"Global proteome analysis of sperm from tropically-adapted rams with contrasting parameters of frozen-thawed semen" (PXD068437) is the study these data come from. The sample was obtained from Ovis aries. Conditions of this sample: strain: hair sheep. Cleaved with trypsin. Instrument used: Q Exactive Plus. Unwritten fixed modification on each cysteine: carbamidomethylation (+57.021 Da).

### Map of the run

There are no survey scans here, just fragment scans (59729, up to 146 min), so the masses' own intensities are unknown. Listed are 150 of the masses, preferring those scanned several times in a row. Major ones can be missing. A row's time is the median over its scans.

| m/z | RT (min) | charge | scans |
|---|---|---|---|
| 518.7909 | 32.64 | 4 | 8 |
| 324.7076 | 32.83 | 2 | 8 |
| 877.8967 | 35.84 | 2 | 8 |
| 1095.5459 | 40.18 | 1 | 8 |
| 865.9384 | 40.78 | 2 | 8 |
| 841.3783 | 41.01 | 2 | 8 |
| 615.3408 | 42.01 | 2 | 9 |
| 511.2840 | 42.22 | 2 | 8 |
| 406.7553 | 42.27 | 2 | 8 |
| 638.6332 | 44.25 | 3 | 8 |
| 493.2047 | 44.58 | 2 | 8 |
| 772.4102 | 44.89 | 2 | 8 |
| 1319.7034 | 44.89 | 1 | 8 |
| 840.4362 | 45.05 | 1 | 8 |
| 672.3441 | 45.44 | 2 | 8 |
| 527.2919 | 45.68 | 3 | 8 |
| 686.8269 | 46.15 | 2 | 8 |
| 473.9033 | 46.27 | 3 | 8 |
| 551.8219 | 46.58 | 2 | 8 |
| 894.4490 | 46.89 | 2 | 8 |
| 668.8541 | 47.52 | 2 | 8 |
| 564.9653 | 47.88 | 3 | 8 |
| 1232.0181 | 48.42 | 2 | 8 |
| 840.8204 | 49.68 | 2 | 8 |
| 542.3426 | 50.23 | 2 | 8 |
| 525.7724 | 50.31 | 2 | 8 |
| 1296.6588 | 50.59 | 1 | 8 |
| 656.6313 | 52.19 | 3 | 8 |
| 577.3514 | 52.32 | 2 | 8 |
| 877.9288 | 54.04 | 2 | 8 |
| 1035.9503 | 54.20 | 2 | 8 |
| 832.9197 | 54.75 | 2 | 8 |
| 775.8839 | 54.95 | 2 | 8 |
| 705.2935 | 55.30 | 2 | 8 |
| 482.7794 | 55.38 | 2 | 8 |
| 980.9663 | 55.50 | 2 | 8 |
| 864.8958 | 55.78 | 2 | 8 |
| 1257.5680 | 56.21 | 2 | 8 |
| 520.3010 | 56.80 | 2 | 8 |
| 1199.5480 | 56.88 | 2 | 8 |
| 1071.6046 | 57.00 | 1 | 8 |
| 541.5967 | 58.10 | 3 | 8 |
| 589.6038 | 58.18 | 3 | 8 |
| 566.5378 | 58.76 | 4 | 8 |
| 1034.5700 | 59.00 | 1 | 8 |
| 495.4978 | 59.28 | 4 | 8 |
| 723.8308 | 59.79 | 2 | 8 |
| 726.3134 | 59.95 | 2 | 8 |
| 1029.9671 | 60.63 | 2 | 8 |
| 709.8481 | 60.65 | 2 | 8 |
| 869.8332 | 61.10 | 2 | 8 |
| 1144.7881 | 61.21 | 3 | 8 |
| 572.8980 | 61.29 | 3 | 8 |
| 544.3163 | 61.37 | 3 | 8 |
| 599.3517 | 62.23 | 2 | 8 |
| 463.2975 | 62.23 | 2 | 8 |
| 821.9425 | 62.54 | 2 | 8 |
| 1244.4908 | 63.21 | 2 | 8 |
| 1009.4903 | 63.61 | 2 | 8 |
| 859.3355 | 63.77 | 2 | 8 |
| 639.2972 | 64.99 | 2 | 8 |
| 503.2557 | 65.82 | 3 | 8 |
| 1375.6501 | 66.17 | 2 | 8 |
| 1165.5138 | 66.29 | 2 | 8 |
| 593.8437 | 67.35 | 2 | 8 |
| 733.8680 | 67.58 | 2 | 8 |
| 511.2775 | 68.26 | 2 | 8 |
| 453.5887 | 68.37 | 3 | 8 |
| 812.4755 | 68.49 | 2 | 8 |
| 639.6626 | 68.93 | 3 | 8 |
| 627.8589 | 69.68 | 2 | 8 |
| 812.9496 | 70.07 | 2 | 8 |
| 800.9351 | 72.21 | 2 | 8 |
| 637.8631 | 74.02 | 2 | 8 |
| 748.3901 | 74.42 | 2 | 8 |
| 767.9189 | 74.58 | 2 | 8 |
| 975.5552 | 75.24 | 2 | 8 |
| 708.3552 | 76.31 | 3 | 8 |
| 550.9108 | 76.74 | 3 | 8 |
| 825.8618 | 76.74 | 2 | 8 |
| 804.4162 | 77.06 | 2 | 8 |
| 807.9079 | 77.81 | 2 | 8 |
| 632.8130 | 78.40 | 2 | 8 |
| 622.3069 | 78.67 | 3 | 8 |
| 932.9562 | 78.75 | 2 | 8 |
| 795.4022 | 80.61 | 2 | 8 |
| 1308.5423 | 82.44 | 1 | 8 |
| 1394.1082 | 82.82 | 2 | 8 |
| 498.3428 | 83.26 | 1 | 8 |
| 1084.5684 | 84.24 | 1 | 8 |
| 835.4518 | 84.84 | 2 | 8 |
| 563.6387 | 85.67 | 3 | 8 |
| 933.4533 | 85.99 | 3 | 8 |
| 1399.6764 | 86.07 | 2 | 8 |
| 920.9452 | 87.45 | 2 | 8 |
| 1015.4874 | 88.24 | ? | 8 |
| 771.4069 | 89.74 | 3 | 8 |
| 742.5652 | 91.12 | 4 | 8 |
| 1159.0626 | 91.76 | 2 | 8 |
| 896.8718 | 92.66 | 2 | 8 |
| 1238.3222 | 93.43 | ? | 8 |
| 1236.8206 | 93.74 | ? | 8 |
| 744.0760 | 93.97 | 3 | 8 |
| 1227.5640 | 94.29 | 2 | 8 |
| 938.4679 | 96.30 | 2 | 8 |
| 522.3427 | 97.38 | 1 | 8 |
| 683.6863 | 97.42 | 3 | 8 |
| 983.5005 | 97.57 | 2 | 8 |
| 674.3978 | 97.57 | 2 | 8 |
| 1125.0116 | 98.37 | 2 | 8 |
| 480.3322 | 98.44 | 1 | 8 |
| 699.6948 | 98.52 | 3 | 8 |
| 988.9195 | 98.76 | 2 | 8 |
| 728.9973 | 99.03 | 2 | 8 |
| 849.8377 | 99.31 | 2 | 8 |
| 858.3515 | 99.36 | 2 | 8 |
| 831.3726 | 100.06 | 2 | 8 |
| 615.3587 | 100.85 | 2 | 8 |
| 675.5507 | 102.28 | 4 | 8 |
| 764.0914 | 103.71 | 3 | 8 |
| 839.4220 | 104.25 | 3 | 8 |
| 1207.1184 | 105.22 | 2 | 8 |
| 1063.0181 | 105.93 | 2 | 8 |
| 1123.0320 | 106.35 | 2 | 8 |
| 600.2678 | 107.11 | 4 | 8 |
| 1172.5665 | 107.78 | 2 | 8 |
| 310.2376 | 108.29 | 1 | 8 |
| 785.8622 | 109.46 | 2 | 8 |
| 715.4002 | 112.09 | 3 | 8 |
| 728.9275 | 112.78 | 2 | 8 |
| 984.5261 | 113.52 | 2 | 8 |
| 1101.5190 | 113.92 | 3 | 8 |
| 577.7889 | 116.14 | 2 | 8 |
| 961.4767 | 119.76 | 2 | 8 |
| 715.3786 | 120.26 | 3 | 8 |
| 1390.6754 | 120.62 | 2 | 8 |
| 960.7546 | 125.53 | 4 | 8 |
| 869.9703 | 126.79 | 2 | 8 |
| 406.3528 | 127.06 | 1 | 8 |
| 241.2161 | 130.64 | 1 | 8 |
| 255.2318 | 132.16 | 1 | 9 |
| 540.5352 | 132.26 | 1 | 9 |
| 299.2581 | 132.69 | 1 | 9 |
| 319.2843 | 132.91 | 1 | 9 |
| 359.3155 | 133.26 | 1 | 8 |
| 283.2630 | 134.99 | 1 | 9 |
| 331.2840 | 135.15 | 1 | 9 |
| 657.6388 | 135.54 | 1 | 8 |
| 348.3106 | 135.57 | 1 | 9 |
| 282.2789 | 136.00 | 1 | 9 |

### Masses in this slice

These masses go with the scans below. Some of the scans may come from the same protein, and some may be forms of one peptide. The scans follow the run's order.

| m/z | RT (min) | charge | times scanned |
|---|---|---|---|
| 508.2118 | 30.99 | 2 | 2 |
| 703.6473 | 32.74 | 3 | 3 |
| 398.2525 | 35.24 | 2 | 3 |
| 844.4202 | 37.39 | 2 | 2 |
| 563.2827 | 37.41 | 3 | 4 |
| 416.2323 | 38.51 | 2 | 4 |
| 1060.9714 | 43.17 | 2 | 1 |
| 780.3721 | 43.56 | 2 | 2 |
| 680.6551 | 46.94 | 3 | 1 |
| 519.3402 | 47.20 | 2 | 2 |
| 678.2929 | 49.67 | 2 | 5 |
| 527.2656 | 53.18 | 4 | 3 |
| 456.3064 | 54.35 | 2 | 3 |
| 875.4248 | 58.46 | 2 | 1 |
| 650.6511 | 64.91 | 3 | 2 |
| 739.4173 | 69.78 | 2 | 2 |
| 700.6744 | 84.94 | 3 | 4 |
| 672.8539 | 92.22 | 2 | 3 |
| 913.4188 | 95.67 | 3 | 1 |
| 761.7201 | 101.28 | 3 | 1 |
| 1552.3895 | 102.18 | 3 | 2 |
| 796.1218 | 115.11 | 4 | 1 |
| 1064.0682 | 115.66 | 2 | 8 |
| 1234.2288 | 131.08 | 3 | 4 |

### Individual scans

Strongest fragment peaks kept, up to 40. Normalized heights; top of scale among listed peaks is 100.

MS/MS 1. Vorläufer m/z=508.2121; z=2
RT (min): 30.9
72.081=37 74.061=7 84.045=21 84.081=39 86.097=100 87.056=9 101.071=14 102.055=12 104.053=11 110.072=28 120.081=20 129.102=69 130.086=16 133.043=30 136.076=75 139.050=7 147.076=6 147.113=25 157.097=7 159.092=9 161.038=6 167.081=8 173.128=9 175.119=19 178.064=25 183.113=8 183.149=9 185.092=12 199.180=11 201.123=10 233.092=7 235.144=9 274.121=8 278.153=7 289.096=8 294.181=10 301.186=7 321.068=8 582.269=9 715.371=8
Match: YDDMAAAMK, probability 40%
Source protein: 14-3-3 domain-containing protein (JEQ12_012627, A0A6P7DFS2), if the peptide is right
Peak assignments: 84.081 = imm K-NH3 | 104.053 = imm M | 129.102 = y1-H2O+ | 130.086 = y1-NH3+ | 136.076 = imm Y | 147.113 = y1+ | 278.153 = y2+

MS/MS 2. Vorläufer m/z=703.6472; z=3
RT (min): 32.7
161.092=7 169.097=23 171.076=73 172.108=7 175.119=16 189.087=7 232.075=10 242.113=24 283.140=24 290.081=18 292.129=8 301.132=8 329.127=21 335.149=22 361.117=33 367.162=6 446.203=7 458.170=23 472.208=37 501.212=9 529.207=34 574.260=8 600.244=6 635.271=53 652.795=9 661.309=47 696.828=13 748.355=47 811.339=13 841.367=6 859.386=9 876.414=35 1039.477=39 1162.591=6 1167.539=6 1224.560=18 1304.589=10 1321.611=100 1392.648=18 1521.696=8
Match: STAPACEAPGQYQLYHCR, probability 99%
Source protein: Ciliary microtubule inner protein 2A (CIMIP2A, A0AC11D695)
Peak assignments: 161.092 = a2+ | 169.097 = int. AP | 171.076 = b2-H2O+ | 175.119 = y1+ | 189.087 = b2+ | 232.075 = int. AC | 242.113 = b3-H2O+ | 283.140 = int. PGQ | 290.081 = int. CE | 292.129 = int. QY | 301.132 = int. YH | 329.127 = int. PAC | 335.149 = y2+ | 361.117 = int. ACE | 446.203 = int. PGQY | 458.170 = int. PACE | 472.208 = y3+ | 529.207 = int. PACEA | 574.260 = int. PGQYQ | 635.271 = y4+ | 652.795 = y10-NH3++ | 661.309 = y10++ | 696.828 = y11++ | 748.355 = y5+ | 841.367 = y13++ | 859.386 = y6-NH3+ | 876.414 = y6+ | 1039.477 = y7+ | 1167.539 = y8+ | 1224.560 = y9+ | 1304.589 = y10-NH3+ | 1321.611 = y10+ | 1392.648 = y11+ | 1521.696 = y12+

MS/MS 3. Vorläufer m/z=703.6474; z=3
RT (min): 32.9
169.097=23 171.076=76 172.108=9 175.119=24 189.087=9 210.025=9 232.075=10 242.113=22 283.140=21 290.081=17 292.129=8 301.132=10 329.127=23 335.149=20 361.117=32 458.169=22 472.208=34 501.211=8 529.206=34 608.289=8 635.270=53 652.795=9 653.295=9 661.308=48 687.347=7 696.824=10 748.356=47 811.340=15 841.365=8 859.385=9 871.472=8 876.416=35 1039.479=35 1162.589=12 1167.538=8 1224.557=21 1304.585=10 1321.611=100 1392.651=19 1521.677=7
Same precursor as scan 2 and at about the same time. Recurring here: that scan's y8+, y9+, y10+, y10++, y11+, y11++, y12+ and y13++.
Match: STAPACEAPGQYQLYHCR, probability 99%
Source protein: Ciliary microtubule inner protein 2A (CIMIP2A, A0AC11D695)
Peak assignments: 169.097 = int. AP | 171.076 = b2-H2O+ | 175.119 = y1+ | 189.087 = b2+ | 232.075 = int. AC | 242.113 = b3-H2O+ | 283.140 = int. PGQ | 290.081 = int. CE | 292.129 = int. QY | 301.132 = int. YH | 329.127 = int. PAC | 335.149 = y2+ | 361.117 = int. ACE | 458.169 = int. PACE | 472.208 = y3+ | 529.206 = int. PACEA | 635.270 = y4+ | 652.795 = y10-NH3++ | 653.295 = y10-NH3++ isotope | 661.308 = y10++ | 687.347 = int. PGQYQL | 696.824 = y11++ | 748.356 = y5+ | 841.365 = y13++ | 859.385 = y6-NH3+ | 876.416 = y6+ | 1039.479 = y7+ | 1167.538 = y8+ | 1224.557 = y9+ | 1304.585 = y10-NH3+ | 1321.611 = y10+ | 1392.651 = y11+ | 1521.677 = y12+

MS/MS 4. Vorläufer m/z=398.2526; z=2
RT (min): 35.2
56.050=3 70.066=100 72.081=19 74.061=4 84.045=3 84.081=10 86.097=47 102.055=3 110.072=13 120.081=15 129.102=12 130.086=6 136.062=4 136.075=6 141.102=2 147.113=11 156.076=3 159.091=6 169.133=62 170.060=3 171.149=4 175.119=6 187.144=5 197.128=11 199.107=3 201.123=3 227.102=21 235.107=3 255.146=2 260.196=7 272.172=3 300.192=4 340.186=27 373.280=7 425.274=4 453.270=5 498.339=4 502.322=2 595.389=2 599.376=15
Match: PVPELLK, probability 75%
Source protein: Beta-mannosidase (JEQ12_017242, A0A836AE47), if the peptide is right
Peak assignments: 70.066 = imm P | 72.081 = imm V | 84.045 = imm E-H2O | 84.081 = imm K-NH3 | 86.097 = imm L/I | 102.055 = imm E | 129.102 = y1-H2O+ | 130.086 = y1-NH3+ | 147.113 = y1+ | 169.133 = a2+ | 197.128 = b2+ | 199.107 = int. PE-CO | 227.102 = int. PE | 260.196 = y2+ | 300.192 = y5++ | 340.186 = int. PEL | 373.280 = y3+ | 453.270 = int. PELL | 502.322 = y4+ | 599.376 = y5+

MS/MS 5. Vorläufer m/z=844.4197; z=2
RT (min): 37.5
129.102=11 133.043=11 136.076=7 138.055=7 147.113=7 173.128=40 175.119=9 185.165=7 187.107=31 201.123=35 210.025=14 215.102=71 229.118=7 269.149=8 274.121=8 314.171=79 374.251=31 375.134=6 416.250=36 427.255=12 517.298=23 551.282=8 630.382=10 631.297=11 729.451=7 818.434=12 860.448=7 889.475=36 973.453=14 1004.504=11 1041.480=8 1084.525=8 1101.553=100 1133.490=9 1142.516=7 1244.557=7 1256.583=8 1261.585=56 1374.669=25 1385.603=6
Match: DVVICPDASLEDARK, probability 99%
Source protein: Parkinson disease protein 7 homolog (JEQ12_003743, A0A6P3E8Q6)
Peak assignments: 129.102 = y1-H2O+ | 133.043 = imm C(cam) | 147.113 = y1+ | 173.128 = int. SL-CO | 187.107 = a2+ | 201.123 = int. SL | 215.102 = b2+ | 274.121 = int. IC | 314.171 = b3+ | 374.251 = y3+ | 427.255 = b4+ | 551.282 = y10++ | 631.297 = y11++ | 818.434 = y7+ | 889.475 = y8+ | 1004.504 = y9+ | 1084.525 = y10-NH3+ | 1101.553 = y10+ | 1244.557 = y11-NH3+ | 1261.585 = y11+ | 1374.669 = y12+

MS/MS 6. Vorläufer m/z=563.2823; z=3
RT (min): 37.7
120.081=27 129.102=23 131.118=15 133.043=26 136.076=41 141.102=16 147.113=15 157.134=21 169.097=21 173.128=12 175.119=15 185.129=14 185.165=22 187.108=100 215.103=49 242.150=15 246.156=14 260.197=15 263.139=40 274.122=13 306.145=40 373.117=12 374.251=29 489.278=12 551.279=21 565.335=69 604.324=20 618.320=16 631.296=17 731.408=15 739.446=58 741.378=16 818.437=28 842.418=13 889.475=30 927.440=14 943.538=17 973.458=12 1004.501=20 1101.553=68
Same neutral mass as scan 5, in a different charge state and at about the same time. Recurring here: that scan's y1+, y3+, y7+, y8+, y9+, y10+, y10++ and y11++.
Match: DVVICPDASLEDARK, probability 99%
Source protein: Parkinson disease protein 7 homolog (JEQ12_003743, A0A6P3E8Q6)
Peak assignments: 129.102 = y1-H2O+ | 133.043 = imm C(cam) | 147.113 = y1+ | 187.108 = a2+ | 215.103 = b2+ | 274.122 = int. IC | 373.117 = int. CPD | 374.251 = y3+ | 489.278 = y4+ | 551.279 = y10++ | 618.320 = y5+ | 631.296 = y11++ | 731.408 = y6+ | 818.437 = y7+ | 889.475 = y8+ | 1004.501 = y9+ | 1101.553 = y10+

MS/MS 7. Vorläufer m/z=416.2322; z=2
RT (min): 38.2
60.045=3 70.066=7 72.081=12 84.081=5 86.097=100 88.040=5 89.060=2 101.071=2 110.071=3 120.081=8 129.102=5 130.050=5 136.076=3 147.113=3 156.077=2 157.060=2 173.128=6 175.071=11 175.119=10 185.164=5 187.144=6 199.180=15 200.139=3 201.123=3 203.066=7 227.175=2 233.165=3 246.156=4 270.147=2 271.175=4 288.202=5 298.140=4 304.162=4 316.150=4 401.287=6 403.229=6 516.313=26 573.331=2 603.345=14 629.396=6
Match: SDILDLR, probability 50% or SDIIDLR, probability 50%
Source protein: IF rod domain-containing protein (JEQ12_002765, A0A836AA00)
Peak assignments for the leading candidate: 60.045 = a1+ | 86.097 = imm L/I | 88.040 = imm D | 175.071 = a2+ | 175.119 = y1+ | 199.180 = int. IL-CO | 203.066 = b2+ | 227.175 = int. IL | 271.175 = y2-NH3+ | 288.202 = y2+ | 298.140 = b3-H2O+ | 316.150 = b3+ | 403.229 = y3+ | 516.313 = y4+ | 629.396 = y5+

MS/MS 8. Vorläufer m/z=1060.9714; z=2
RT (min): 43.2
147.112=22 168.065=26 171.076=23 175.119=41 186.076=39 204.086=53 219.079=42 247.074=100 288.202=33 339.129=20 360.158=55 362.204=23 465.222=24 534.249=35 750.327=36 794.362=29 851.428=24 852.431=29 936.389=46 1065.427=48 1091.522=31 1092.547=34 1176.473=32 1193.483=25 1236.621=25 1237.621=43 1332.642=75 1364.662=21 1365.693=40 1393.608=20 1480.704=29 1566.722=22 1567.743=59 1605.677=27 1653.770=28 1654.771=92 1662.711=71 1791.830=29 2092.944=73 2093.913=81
Match: DMIVGPDSLQEGESEGDSQK, probability 99%
Source protein: Uncharacterized protein (SERPING1, A0AC11EGN9)
Peak assignments: 147.112 = y1+ | 219.079 = a2+ | 247.074 = b2+ | 360.158 = b3+ | 362.204 = y3+ | 534.249 = y5+ | 750.327 = y7+ | 936.389 = y9+ | 1065.427 = y10+ | 1176.473 = y11-NH3+ | 1193.483 = y11+ | 1393.608 = y13+ | 1605.677 = y15+ | 1662.711 = y16+

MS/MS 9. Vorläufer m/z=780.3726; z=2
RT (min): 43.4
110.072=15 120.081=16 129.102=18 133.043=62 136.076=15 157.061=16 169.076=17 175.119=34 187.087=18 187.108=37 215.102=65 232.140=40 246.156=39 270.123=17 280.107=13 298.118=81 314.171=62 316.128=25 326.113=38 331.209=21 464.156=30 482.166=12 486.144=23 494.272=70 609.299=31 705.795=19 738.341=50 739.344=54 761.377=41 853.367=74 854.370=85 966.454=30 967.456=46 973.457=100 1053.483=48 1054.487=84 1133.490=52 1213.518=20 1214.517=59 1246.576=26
Compared with scan 5, the neutral mass is about 128.09 Da lighter. Recurring here: scan 5's b2+ and b3+. Shifted by that mass: scan 5's y3+ to 246.156 (y2+ here), y8+ to 761.377 (y7+ here), y10+ to 973.457 (y9+ here), y11+ to 1133.490 (y10+ here), y12+ to 1246.576 (y11+ here).
Match: DVVICPDASLEDAR, probability 99%
Source protein: Parkinson disease protein 7 homolog (JEQ12_003743, A0A6P3E8Q6)
Peak assignments: 133.043 = imm C(cam) | 175.119 = y1+ | 187.108 = a2+ | 215.102 = b2+ | 246.156 = y2+ | 314.171 = b3+ | 761.377 = y7+ | 973.457 = y9+ | 1133.490 = y10+ | 1246.576 = y11+

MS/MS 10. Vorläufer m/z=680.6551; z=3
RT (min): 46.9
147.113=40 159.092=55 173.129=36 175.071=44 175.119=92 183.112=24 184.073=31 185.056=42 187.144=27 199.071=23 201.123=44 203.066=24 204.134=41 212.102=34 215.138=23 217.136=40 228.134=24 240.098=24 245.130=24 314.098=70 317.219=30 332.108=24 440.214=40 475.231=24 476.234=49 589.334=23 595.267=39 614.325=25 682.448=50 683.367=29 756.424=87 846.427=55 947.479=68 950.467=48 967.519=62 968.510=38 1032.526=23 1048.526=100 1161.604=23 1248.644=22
Match: DSEFPTHMQPNPNLDLGK, probability 90%
Source protein: Sperm associated antigen 16 (SPAG16, A0AC11CMT0)
Peak assignments: 147.113 = y1+ | 175.071 = a2+ | 185.056 = b2-H2O+ | 203.066 = b2+ | 204.134 = y2+ | 314.098 = b3-H2O+ | 317.219 = y3+ | 332.108 = b3+ | 440.214 = int. PNLD | 595.267 = int. PTHMQ | 756.424 = y7+ | 967.519 = y9+

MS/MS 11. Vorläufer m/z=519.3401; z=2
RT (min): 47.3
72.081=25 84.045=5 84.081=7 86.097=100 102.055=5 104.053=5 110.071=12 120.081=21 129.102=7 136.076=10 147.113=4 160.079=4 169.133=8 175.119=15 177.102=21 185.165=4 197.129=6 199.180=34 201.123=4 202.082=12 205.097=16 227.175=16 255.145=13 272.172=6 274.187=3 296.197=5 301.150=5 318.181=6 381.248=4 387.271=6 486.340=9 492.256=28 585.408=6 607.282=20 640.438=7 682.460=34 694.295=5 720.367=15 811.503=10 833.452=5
Match: LLEPVVIVR, probability 99%
Source protein: ATPase H+ transporting V1 subunit E2 (ATP6V1E2, A0AC11AZ79)
Peak assignments: 72.081 = imm V | 84.045 = imm E-H2O | 86.097 = imm L/I | 102.055 = imm E | 169.133 = int. PV-CO | 175.119 = y1+ | 197.129 = int. PV | 199.180 = a2+ | 227.175 = b2+ | 274.187 = y2+ | 296.197 = int. PVV | 387.271 = y3+ | 486.340 = y4+ | 585.408 = y5+ | 682.460 = y6+ | 811.503 = y7+
Likely co-fragmented peptide: GFLIDGYPR, 2+, precursor 519.27. Ions: 205.097 = b2+ | 272.172 = y2+ | 318.181 = b3+ | 492.256 = y4+ | 607.282 = y5+ | 720.367 = y6+ | 833.452 = y7+

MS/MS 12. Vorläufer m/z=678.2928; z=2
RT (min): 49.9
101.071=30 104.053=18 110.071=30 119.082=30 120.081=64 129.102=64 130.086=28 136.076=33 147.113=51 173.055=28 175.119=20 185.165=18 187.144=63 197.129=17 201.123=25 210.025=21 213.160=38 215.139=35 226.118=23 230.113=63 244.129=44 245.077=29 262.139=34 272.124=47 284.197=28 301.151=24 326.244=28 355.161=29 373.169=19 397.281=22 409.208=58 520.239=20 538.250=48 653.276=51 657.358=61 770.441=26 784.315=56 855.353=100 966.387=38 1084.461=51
Match: DGVTQAMDEFDK, probability 99%
Source protein: Ciliary microtubule inner protein 2A (CIMIP2A, A0AC11D695)
Peak assignments: 101.071 = imm Q | 104.053 = imm M | 120.081 = imm F | 129.102 = y1-H2O+ | 130.086 = y1-NH3+ | 147.113 = y1+ | 173.055 = b2+ | 201.123 = int. VT | 230.113 = int. TQ | 244.129 = a3+ | 245.077 = int. DE | 262.139 = y2+ | 272.124 = b3+ | 301.151 = int. TQA | 355.161 = b4-H2O+ | 373.169 = b4+ | 409.208 = y3+ | 520.239 = y4-H2O+ | 538.250 = y4+ | 653.276 = y5+ | 784.315 = y6+ | 855.353 = y7+ | 966.387 = y8-NH3+ | 1084.461 = y9+

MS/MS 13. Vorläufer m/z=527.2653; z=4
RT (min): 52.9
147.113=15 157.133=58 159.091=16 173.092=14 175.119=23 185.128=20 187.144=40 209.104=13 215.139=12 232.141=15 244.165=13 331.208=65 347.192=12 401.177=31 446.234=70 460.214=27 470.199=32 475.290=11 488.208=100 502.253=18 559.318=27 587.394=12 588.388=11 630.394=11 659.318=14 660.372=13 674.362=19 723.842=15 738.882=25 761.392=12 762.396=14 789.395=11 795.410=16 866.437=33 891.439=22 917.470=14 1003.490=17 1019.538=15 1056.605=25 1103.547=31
Match: RDESPPLAHWQETLDVGR, probability 99%
Source protein: Ciliary microtubule inner protein 2A (CIMIP2A, A0AC11D695)
Peak assignments: 159.091 = imm W | 175.119 = y1+ | 187.144 = int. TL-CO | 209.104 = int. AH | 215.139 = int. TL | 232.141 = y2+ | 331.208 = y3+ | 401.177 = b3+ | 446.234 = y4+ | 460.214 = a4+ | 470.199 = b4-H2O+ | 488.208 = b4+ | 502.253 = b9++ | 559.318 = y5+ | 659.318 = b11++ | 660.372 = y6+ | 723.842 = b12++ | 761.392 = y13++ | 795.410 = b7+ | 866.437 = b8+ | 917.470 = y8+ | 1003.490 = b9+ | 1103.547 = y9+
Likely co-fragmented peptide: ALQEALESQLKETADKAEK, 4+, precursor 526.28. Ions: 147.113 = y1+ | 185.128 = b2+ | 347.192 = y3+ | 475.290 = y4+ | 762.396 = y7+ | 891.439 = y8+ | 1019.538 = y9+

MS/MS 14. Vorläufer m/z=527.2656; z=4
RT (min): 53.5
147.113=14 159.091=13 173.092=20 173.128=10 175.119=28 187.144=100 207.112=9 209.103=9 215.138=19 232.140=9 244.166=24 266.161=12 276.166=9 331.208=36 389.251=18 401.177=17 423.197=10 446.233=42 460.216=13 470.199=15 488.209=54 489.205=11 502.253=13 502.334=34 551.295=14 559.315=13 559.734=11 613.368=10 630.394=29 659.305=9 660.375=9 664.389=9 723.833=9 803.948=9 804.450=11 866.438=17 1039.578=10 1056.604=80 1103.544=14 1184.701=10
The same precursor as scan 13. Shared peaks include that scan's b12++, y1+, y2+, y3+, y4+, y5+, y6+ and y9+.
Match: RDESPPLAHWQETLDVGR, probability 99%
Source protein: Ciliary microtubule inner protein 2A (CIMIP2A, A0AC11D695)
Peak assignments: 159.091 = imm W | 175.119 = y1+ | 232.140 = y2+ | 331.208 = y3+ | 401.177 = b3+ | 446.233 = y4+ | 460.216 = a4+ | 470.199 = b4-H2O+ | 488.209 = b4+ | 502.253 = b9++ | 559.315 = y5+ | 660.375 = y6+ | 723.833 = b12++ | 866.438 = b8+ | 1103.544 = y9+
Likely co-fragmented peptide: TLTALGLDHKPESIQLITR, 4+, precursor 527.30. Ions: 215.138 = b2+ | 276.166 = y2+ | 389.251 = y3+ | 502.334 = y4+ | 630.394 = y5+ | 1056.604 = y9+ | 1184.701 = y10+

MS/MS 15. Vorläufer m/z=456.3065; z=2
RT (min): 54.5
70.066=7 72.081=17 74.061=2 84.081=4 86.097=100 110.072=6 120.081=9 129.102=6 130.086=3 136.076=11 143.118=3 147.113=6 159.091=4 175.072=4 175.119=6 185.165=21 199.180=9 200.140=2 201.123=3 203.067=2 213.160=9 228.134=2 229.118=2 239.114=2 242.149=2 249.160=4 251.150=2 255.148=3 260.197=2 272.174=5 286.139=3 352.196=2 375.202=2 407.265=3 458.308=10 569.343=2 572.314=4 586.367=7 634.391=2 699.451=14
Match: LVLQGLLR, probability 99%
Source protein: ATPase H+ transporting V1 subunit E2 (ATP6V1E2, A0AC11AZ79)
Peak assignments: 72.081 = imm V | 86.097 = imm L/I | 175.119 = y1+ | 185.165 = a2+ | 213.160 = b2+ | 242.149 = int. LQ | 458.308 = y4+ | 569.343 = y5-NH3+ | 586.367 = y5+ | 699.451 = y6+

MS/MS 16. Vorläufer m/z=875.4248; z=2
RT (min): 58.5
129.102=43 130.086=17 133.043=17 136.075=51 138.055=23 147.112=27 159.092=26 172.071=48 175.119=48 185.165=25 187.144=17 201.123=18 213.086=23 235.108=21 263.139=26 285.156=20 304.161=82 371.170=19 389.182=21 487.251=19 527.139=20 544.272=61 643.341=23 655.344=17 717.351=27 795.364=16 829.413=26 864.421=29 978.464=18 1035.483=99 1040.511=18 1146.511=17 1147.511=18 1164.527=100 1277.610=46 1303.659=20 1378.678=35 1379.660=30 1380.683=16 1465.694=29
Match: GNLSTIEGNFANIDER, probability 99%
Source protein: Dynactin subunit 2 (DCTN2, A0AC11DWI2)
Peak assignments: 172.071 = b2+ | 175.119 = y1+ | 201.123 = int. LS | 285.156 = b3+ | 304.161 = y2+ | 717.351 = y6+ | 864.421 = y7+ | 978.464 = y8+ | 1035.483 = y9+ | 1146.511 = y10-H2O+ | 1147.511 = y10-H2O+ isotope | 1164.527 = y10+ | 1277.610 = y11+ | 1465.694 = y13+

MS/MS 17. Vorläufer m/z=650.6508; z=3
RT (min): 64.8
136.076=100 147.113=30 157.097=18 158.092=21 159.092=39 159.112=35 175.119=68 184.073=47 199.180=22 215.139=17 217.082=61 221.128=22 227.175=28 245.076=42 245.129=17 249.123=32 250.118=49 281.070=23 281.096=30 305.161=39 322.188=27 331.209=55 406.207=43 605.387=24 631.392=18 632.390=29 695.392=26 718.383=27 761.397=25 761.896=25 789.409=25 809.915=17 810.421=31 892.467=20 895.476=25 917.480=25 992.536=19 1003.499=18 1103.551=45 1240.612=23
Compared with scan 13, this peptide measures about 156.10 Da lighter. Recurring here: scan 13's y1+, y3+, y8+, y9+ and y13++. Moved by the same mass: scan 13's b3+ to 245.076 (b2+ here).
Match: DESPPLAHWQETLDVGR, probability 99%
Source protein: Ciliary microtubule inner protein 2A (CIMIP2A, A0AC11D695)
Peak assignments: 158.092 = y1-NH3+ | 159.092 = imm W | 175.119 = y1+ | 217.082 = a2+ | 245.076 = b2+ | 322.188 = int. LAH | 331.209 = y3+ | 761.397 = y13++ | 761.896 = y13++ isotope | 789.409 = y7+ | 809.915 = y14++ | 810.421 = y14++ isotope | 917.480 = y8+ | 1103.551 = y9+ | 1240.612 = y10+

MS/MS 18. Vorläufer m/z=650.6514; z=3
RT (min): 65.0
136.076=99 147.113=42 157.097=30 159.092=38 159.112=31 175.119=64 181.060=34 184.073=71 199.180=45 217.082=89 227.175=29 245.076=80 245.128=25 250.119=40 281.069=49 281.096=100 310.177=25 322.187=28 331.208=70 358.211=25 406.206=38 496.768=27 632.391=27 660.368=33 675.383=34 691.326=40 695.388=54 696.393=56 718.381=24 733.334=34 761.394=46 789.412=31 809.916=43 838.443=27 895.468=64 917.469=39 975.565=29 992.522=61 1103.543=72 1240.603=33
Same precursor as scan 17 and at about the same time. The peaks in common include scan 17's y1+, y3+, y7+, y8+, y9+, y10+, y13++ and y14++.
Match: DESPPLAHWQETLDVGR, probability 99%
Source protein: Ciliary microtubule inner protein 2A (CIMIP2A, A0AC11D695)
Peak assignments: 159.092 = imm W | 175.119 = y1+ | 217.082 = a2+ | 245.076 = b2+ | 322.187 = int. LAH | 331.208 = y3+ | 660.368 = y6+ | 761.394 = y13++ | 789.412 = y7+ | 809.916 = y14++ | 917.469 = y8+ | 1103.543 = y9+ | 1240.603 = y10+

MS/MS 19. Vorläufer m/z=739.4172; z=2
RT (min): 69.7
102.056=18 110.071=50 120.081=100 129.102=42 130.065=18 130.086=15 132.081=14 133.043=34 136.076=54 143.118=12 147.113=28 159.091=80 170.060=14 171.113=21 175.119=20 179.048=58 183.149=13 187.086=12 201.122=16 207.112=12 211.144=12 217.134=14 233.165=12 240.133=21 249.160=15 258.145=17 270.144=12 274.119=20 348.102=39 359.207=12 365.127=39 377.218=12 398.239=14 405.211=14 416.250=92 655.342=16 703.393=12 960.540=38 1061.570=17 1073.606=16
Match: IGSFLGSLSSLPATK, probability 99%
Source protein: Acetyl-CoA acetyltransferase 1 (ACAT1, A0AC11ET03)
Peak assignments: 120.081 = imm F | 129.102 = y1-H2O+ | 130.086 = y1-NH3+ | 143.118 = a2+ | 147.113 = y1+ | 171.113 = b2+ | 240.133 = b3-H2O+ | 258.145 = b3+ | 270.144 = int. PAT | 377.218 = a4+ | 398.239 = y4-H2O+ | 405.211 = b4+ | 416.250 = y4+ | 703.393 = y7+ | 960.540 = y10+ | 1073.606 = y11+

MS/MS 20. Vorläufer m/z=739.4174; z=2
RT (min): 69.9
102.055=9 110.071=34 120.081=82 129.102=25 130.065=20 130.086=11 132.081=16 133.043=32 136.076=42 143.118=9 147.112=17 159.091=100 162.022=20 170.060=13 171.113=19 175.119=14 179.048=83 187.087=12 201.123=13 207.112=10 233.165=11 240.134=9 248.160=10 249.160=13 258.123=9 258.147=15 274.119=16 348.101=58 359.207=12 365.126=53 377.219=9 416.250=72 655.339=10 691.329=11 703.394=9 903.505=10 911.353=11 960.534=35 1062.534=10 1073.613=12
The same precursor as scan 19 and at about the same time. The peaks in common include scan 19's b2+, b3+, y1+, y4+, y7+, y10+ and y11+.
Match: IGSFLGSLSSLPATK, probability 99%
Source protein: Acetyl-CoA acetyltransferase 1 (ACAT1, A0AC11ET03)
Peak assignments: 120.081 = imm F | 129.102 = y1-H2O+ | 130.086 = y1-NH3+ | 143.118 = a2+ | 147.112 = y1+ | 171.113 = b2+ | 240.134 = b3-H2O+ | 248.160 = y2+ | 258.147 = b3+ | 416.250 = y4+ | 703.394 = y7+ | 903.505 = y9+ | 960.534 = y10+ | 1073.613 = y11+

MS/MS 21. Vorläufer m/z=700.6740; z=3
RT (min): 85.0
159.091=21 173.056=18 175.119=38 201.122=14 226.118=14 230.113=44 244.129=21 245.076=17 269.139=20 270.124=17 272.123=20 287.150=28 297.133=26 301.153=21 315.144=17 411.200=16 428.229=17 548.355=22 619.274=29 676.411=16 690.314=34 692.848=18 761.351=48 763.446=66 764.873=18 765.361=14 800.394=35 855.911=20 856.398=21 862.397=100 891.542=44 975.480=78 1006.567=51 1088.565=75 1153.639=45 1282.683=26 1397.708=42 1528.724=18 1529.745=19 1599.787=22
Compared with scan 12, this peptide measures about 744.43 Da heavier. The peaks in common include scan 12's b2+ and b3+. Shifted by that mass: scan 12's y1+ to 891.542 (y7+ here), y2+ to 1006.567 (y8+ here), y3+ to 1153.639 (y9+ here), y4+ to 1282.683 (y10+ here), y5+ to 1397.708 (y11+ here).
Match: DGVTQAMDEFDKSQFLLR, probability 99%
Source protein: Ciliary microtubule inner protein 2A (CIMIP2A, A0AC11D695)
Peak assignments: 173.056 = b2+ | 175.119 = y1+ | 201.122 = int. VT | 230.113 = int. TQ | 244.129 = a3+ | 245.076 = int. DE | 272.123 = b3+ | 548.355 = y4+ | 676.411 = y5+ | 763.446 = y6+ | 764.873 = y12++ | 800.394 = y13++ | 855.911 = y14-NH3++ | 891.542 = y7+ | 1006.567 = y8+ | 1153.639 = y9+ | 1282.683 = y10+ | 1397.708 = y11+ | 1599.787 = y13+

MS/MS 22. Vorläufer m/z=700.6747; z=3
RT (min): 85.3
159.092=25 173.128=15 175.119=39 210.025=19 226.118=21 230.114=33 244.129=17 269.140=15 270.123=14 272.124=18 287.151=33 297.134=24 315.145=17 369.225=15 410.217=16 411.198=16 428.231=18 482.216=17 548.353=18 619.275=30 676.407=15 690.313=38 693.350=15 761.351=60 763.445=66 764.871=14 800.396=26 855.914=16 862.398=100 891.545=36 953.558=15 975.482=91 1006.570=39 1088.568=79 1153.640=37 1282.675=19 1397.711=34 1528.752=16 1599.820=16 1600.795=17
The same precursor as scan 21 and at about the same time. Shared peaks include that scan's y6+, y7+, y8+, y9+, y10+, y11+, y12++ and y13++.
Match: DGVTQAMDEFDKSQFLLR, probability 99%
Source protein: Ciliary microtubule inner protein 2A (CIMIP2A, A0AC11D695)
Peak assignments: 175.119 = y1+ | 244.129 = a3+ | 272.124 = b3+ | 548.353 = y4+ | 676.407 = y5+ | 763.445 = y6+ | 764.871 = y12++ | 800.396 = y13++ | 855.914 = y14-NH3++ | 891.545 = y7+ | 1006.570 = y8+ | 1153.640 = y9+ | 1282.675 = y10+ | 1397.711 = y11+ | 1528.752 = y12+

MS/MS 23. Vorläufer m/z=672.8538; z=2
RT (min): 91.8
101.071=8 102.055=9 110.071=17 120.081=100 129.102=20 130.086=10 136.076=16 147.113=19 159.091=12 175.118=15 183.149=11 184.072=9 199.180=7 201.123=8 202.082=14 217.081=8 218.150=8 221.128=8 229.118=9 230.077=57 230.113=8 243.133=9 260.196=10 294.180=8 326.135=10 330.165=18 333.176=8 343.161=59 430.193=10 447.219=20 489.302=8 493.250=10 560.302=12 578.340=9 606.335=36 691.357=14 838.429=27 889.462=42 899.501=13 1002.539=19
Match: NDLISELLNDAK, probability 99%
Source protein: ATPase H+ transporting V1 subunit E2 (ATP6V1E2, A0AC11AZ79)
Peak assignments: 102.055 = imm E | 129.102 = y1-H2O+ | 130.086 = y1-NH3+ | 147.113 = y1+ | 201.123 = y2-NH3+ | 202.082 = a2+ | 217.081 = int. SE | 218.150 = y2+ | 229.118 = int. DL | 230.077 = b2+ | 243.133 = int. EL | 326.135 = b3-NH3+ | 330.165 = int. ISE | 333.176 = y3+ | 343.161 = b3+ | 430.193 = y4-NH3+ | 447.219 = y4+ | 560.302 = y5+ | 889.462 = y8+ | 1002.539 = y9+

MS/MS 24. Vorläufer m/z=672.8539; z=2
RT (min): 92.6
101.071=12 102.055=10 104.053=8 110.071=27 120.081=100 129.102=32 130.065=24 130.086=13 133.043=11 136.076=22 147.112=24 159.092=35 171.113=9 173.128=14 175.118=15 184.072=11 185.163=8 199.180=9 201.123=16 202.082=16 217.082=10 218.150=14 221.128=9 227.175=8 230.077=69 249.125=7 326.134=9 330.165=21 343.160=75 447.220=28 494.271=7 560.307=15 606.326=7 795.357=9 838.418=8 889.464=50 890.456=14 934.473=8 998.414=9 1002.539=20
Same precursor as scan 23. Shared peaks include scan 23's b2+, b3+, y1+, y2+, y4+, y5+, y8+ and y9+.
Match: NDLISELLNDAK, probability 99%
Source protein: ATPase H+ transporting V1 subunit E2 (ATP6V1E2, A0AC11AZ79)
Peak assignments: 102.055 = imm E | 129.102 = y1-H2O+ | 130.086 = y1-NH3+ | 147.112 = y1+ | 199.180 = int. LI-CO | 201.123 = y2-NH3+ | 202.082 = a2+ | 217.082 = int. SE | 218.150 = y2+ | 227.175 = int. LI | 230.077 = b2+ | 326.134 = b3-NH3+ | 330.165 = int. ISE | 343.160 = b3+ | 447.220 = y4+ | 560.307 = y5+ | 889.464 = y8+ | 1002.539 = y9+

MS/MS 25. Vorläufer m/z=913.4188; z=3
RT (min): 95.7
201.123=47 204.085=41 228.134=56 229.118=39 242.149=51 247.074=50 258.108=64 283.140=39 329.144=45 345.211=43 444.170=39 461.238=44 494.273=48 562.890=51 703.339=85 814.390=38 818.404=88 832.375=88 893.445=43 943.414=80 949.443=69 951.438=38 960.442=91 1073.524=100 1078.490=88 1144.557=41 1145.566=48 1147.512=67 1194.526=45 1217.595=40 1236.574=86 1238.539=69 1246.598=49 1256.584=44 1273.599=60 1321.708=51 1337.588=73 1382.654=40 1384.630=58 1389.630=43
Match: KAELDNFMECVQEAIQENQEQGK, probability 99%
Source protein: Dynein regulatory complex subunit 3 (JEQ12_002971, A0A836A760)
Peak assignments: 201.123 = int. LD-CO | 228.134 = int. VQ | 229.118 = int. LD | 242.149 = int. IQ | 258.108 = int. QE | 329.144 = int. QEA | 461.238 = y4+ | 703.339 = y6+ | 818.404 = b7+ | 832.375 = y7+ | 943.414 = y8-NH3+ | 949.443 = b8+ | 960.442 = y8+ | 1073.524 = y9+ | 1078.490 = b9+ | 1144.557 = y10+ | 1145.566 = y10+ isotope | 1238.539 = b10+ | 1256.584 = y11-NH3+ | 1273.599 = y11+ | 1337.588 = b11+ | 1384.630 = y12-NH3+

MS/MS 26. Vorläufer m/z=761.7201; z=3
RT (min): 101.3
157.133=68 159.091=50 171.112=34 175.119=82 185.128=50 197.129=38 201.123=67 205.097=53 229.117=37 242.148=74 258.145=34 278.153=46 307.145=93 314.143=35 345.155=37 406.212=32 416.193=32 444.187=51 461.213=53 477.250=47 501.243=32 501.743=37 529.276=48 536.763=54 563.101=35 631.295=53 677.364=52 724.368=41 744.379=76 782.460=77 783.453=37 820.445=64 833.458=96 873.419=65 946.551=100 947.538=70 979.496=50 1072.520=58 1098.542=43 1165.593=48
Match: HHLQDLEQALSTSVFEAVMK, probability 90%
Source protein: Uncharacterized protein (SERPING1, A0AC11EGN9)
Peak assignments: 278.153 = y2+ | 307.145 = b5-H2O++ | 501.243 = b8++ | 501.743 = b8++ isotope | 536.763 = b9++ | 631.295 = b5+ | 724.368 = y6+ | 744.379 = b6+ | 873.419 = b7+ | 1072.520 = b9+ | 1098.542 = y10+

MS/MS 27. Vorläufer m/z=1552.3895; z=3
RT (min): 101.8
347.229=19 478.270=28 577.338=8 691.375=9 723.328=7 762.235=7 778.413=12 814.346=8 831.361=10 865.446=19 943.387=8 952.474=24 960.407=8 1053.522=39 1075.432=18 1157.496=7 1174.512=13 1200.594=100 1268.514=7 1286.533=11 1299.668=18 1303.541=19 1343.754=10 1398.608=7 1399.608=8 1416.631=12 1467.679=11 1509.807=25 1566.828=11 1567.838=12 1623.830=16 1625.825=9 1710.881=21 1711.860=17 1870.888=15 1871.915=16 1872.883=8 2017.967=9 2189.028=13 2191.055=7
Match: none found

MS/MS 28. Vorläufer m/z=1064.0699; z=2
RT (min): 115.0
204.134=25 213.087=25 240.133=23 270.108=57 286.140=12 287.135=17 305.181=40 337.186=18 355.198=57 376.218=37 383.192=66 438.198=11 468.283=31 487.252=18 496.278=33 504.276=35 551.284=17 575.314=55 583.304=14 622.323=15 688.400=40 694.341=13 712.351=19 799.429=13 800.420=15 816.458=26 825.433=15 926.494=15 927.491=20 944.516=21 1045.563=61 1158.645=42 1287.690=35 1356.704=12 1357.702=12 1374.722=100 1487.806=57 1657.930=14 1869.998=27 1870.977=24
Match: ASVPDGLLSELTQQLAQATGK, probability 90%
Peak assignments: 204.134 = y2+ | 213.087 = int. PD | 240.133 = b3-H2O+ | 270.108 = int. PDG | 286.140 = int. DGL | 305.181 = y3+ | 337.186 = b4-H2O+ | 355.198 = b4+ | 376.218 = y4+ | 383.192 = int. PDGL | 487.252 = y5-NH3+ | 496.278 = int. PDGLL | 504.276 = y5+ | 575.314 = y6+ | 622.323 = b7-H2O+ | 688.400 = y7+ | 799.429 = y8-NH3+ | 816.458 = y8+ | 927.491 = y9-NH3+ | 944.516 = y9+ | 1045.563 = y10+ | 1158.645 = y11+ | 1287.690 = y12+ | 1356.704 = y13-H2O+ | 1357.702 = y13-NH3+ | 1374.722 = y13+ | 1487.806 = y14+ | 1869.998 = y18+

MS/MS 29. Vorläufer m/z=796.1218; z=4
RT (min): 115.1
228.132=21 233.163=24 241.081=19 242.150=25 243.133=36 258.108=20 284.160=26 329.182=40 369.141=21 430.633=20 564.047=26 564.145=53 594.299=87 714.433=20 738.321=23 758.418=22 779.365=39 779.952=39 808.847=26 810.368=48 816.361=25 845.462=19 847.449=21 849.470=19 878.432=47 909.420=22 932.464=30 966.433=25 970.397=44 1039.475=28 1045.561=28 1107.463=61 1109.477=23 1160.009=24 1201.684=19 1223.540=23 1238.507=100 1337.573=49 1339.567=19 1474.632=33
Match: TNLEFLQEQFNSIAAHVMHCTDSGFGAR as its M+1 isotope, probability 90%
Source protein: BAG cochaperone 6 (BAG6, A0AC11BU03)
Peak assignments: 228.132 = int. NL | 242.150 = int. LQ | 243.133 = int. LE | 258.108 = int. QE | 329.182 = b3+ | 594.299 = y6+ | 808.847 = y15++ | 810.368 = y8+ | 970.397 = y9+ | 1039.475 = y19++ | 1107.463 = y10+ | 1223.540 = y22-NH3++ | 1238.507 = y11+ | 1337.573 = y12+ | 1474.632 = y13+

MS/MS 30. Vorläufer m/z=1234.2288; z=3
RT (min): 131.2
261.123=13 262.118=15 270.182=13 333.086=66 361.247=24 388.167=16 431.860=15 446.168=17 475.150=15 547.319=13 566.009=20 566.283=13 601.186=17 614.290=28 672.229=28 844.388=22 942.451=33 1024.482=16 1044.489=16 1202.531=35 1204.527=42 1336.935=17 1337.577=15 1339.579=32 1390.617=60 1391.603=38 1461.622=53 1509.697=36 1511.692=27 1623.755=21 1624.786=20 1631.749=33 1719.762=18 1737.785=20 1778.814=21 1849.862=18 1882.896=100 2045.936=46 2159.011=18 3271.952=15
Match: none found

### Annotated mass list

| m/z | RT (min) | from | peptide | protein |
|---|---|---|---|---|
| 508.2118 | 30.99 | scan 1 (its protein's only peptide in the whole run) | YDDMAAAMK (only a guess) | 14-3-3 domain-containing protein (A0A6P7DFS2), if the peptide is right (rests on one peptide) |
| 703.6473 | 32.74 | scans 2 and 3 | STAPACEAPGQYQLYHCR | CIMIP2A |
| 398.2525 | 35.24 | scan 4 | PVPELLK (uncertain) | Beta-mannosidase (A0A836AE47), if the peptide is right |
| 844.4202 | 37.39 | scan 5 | DVVICPDASLEDARK | Parkinson disease protein 7 homolog (A0A6P3E8Q6) |
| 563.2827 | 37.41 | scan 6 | DVVICPDASLEDARK | Parkinson disease protein 7 homolog (A0A6P3E8Q6) |
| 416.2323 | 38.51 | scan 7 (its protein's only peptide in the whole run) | SDILDLR (I or L uncertain) | IF rod domain-containing protein (A0A836AA00) (rests on one peptide) |
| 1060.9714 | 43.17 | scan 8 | DMIVGPDSLQEGESEGDSQK | SERPING1 |
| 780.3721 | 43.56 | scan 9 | DVVICPDASLEDAR | Parkinson disease protein 7 homolog (A0A6P3E8Q6) |
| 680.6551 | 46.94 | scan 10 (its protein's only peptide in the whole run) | DSEFPTHMQPNPNLDLGK | SPAG16 (rests on one peptide) |
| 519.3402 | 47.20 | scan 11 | LLEPVVIVR | ATP6V1E2 |
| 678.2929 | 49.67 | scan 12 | DGVTQAMDEFDK | CIMIP2A |
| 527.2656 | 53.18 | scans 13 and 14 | RDESPPLAHWQETLDVGR | CIMIP2A |
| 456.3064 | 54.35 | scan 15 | LVLQGLLR | ATP6V1E2 |
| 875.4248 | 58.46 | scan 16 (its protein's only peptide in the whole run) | GNLSTIEGNFANIDER | DCTN2 (rests on one peptide) |
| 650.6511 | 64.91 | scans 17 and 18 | DESPPLAHWQETLDVGR | CIMIP2A |
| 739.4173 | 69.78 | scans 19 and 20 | IGSFLGSLSSLPATK | ACAT1 |
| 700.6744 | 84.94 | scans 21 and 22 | DGVTQAMDEFDKSQFLLR | CIMIP2A |
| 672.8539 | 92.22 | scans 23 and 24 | NDLISELLNDAK | ATP6V1E2 |
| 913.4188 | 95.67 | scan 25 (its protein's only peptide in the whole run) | KAELDNFMECVQEAIQENQEQGK | Dynein regulatory complex subunit 3 (A0A836A760) (rests on one peptide) |
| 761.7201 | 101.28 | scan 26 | HHLQDLEQALSTSVFEAVMK | SERPING1 |
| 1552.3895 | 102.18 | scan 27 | unlabelled | - |
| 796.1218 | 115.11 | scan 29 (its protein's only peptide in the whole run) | TNLEFLQEQFNSIAAHVMHCTDSGFGAR as its M+1 isotope | BAG6 (rests on one peptide) |
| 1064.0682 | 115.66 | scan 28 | ASVPDGLLSELTQQLAQATGK | - |
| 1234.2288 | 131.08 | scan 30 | unlabelled | - |

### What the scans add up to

- Scans 2, 3, 12, 13, 14, 17, 18, 21 and 22: 5 peptides of Ciliary microtubule inner protein 2A (CIMIP2A, A0AC11D695). These scans cover residues 166-201 and 239-256 of its 330 residues.
- Scans 5, 6 and 9: 2 peptides of Parkinson disease protein 7 homolog (JEQ12_003743, A0A6P3E8Q6). These scans cover residues 49-63 of its 189 residues.
- Scans 8 and 26: 2 peptides of Uncharacterized protein (SERPING1, A0AC11EGN9). These scans cover residues 159-178 and 480-499 of its 609 residues.
- Scans 11, 15, 23 and 24: 3 peptides of ATPase H+ transporting V1 subunit E2 (ATP6V1E2, A0AC11AZ79). These scans cover residues 96-107 and 127-143 of its 234 residues.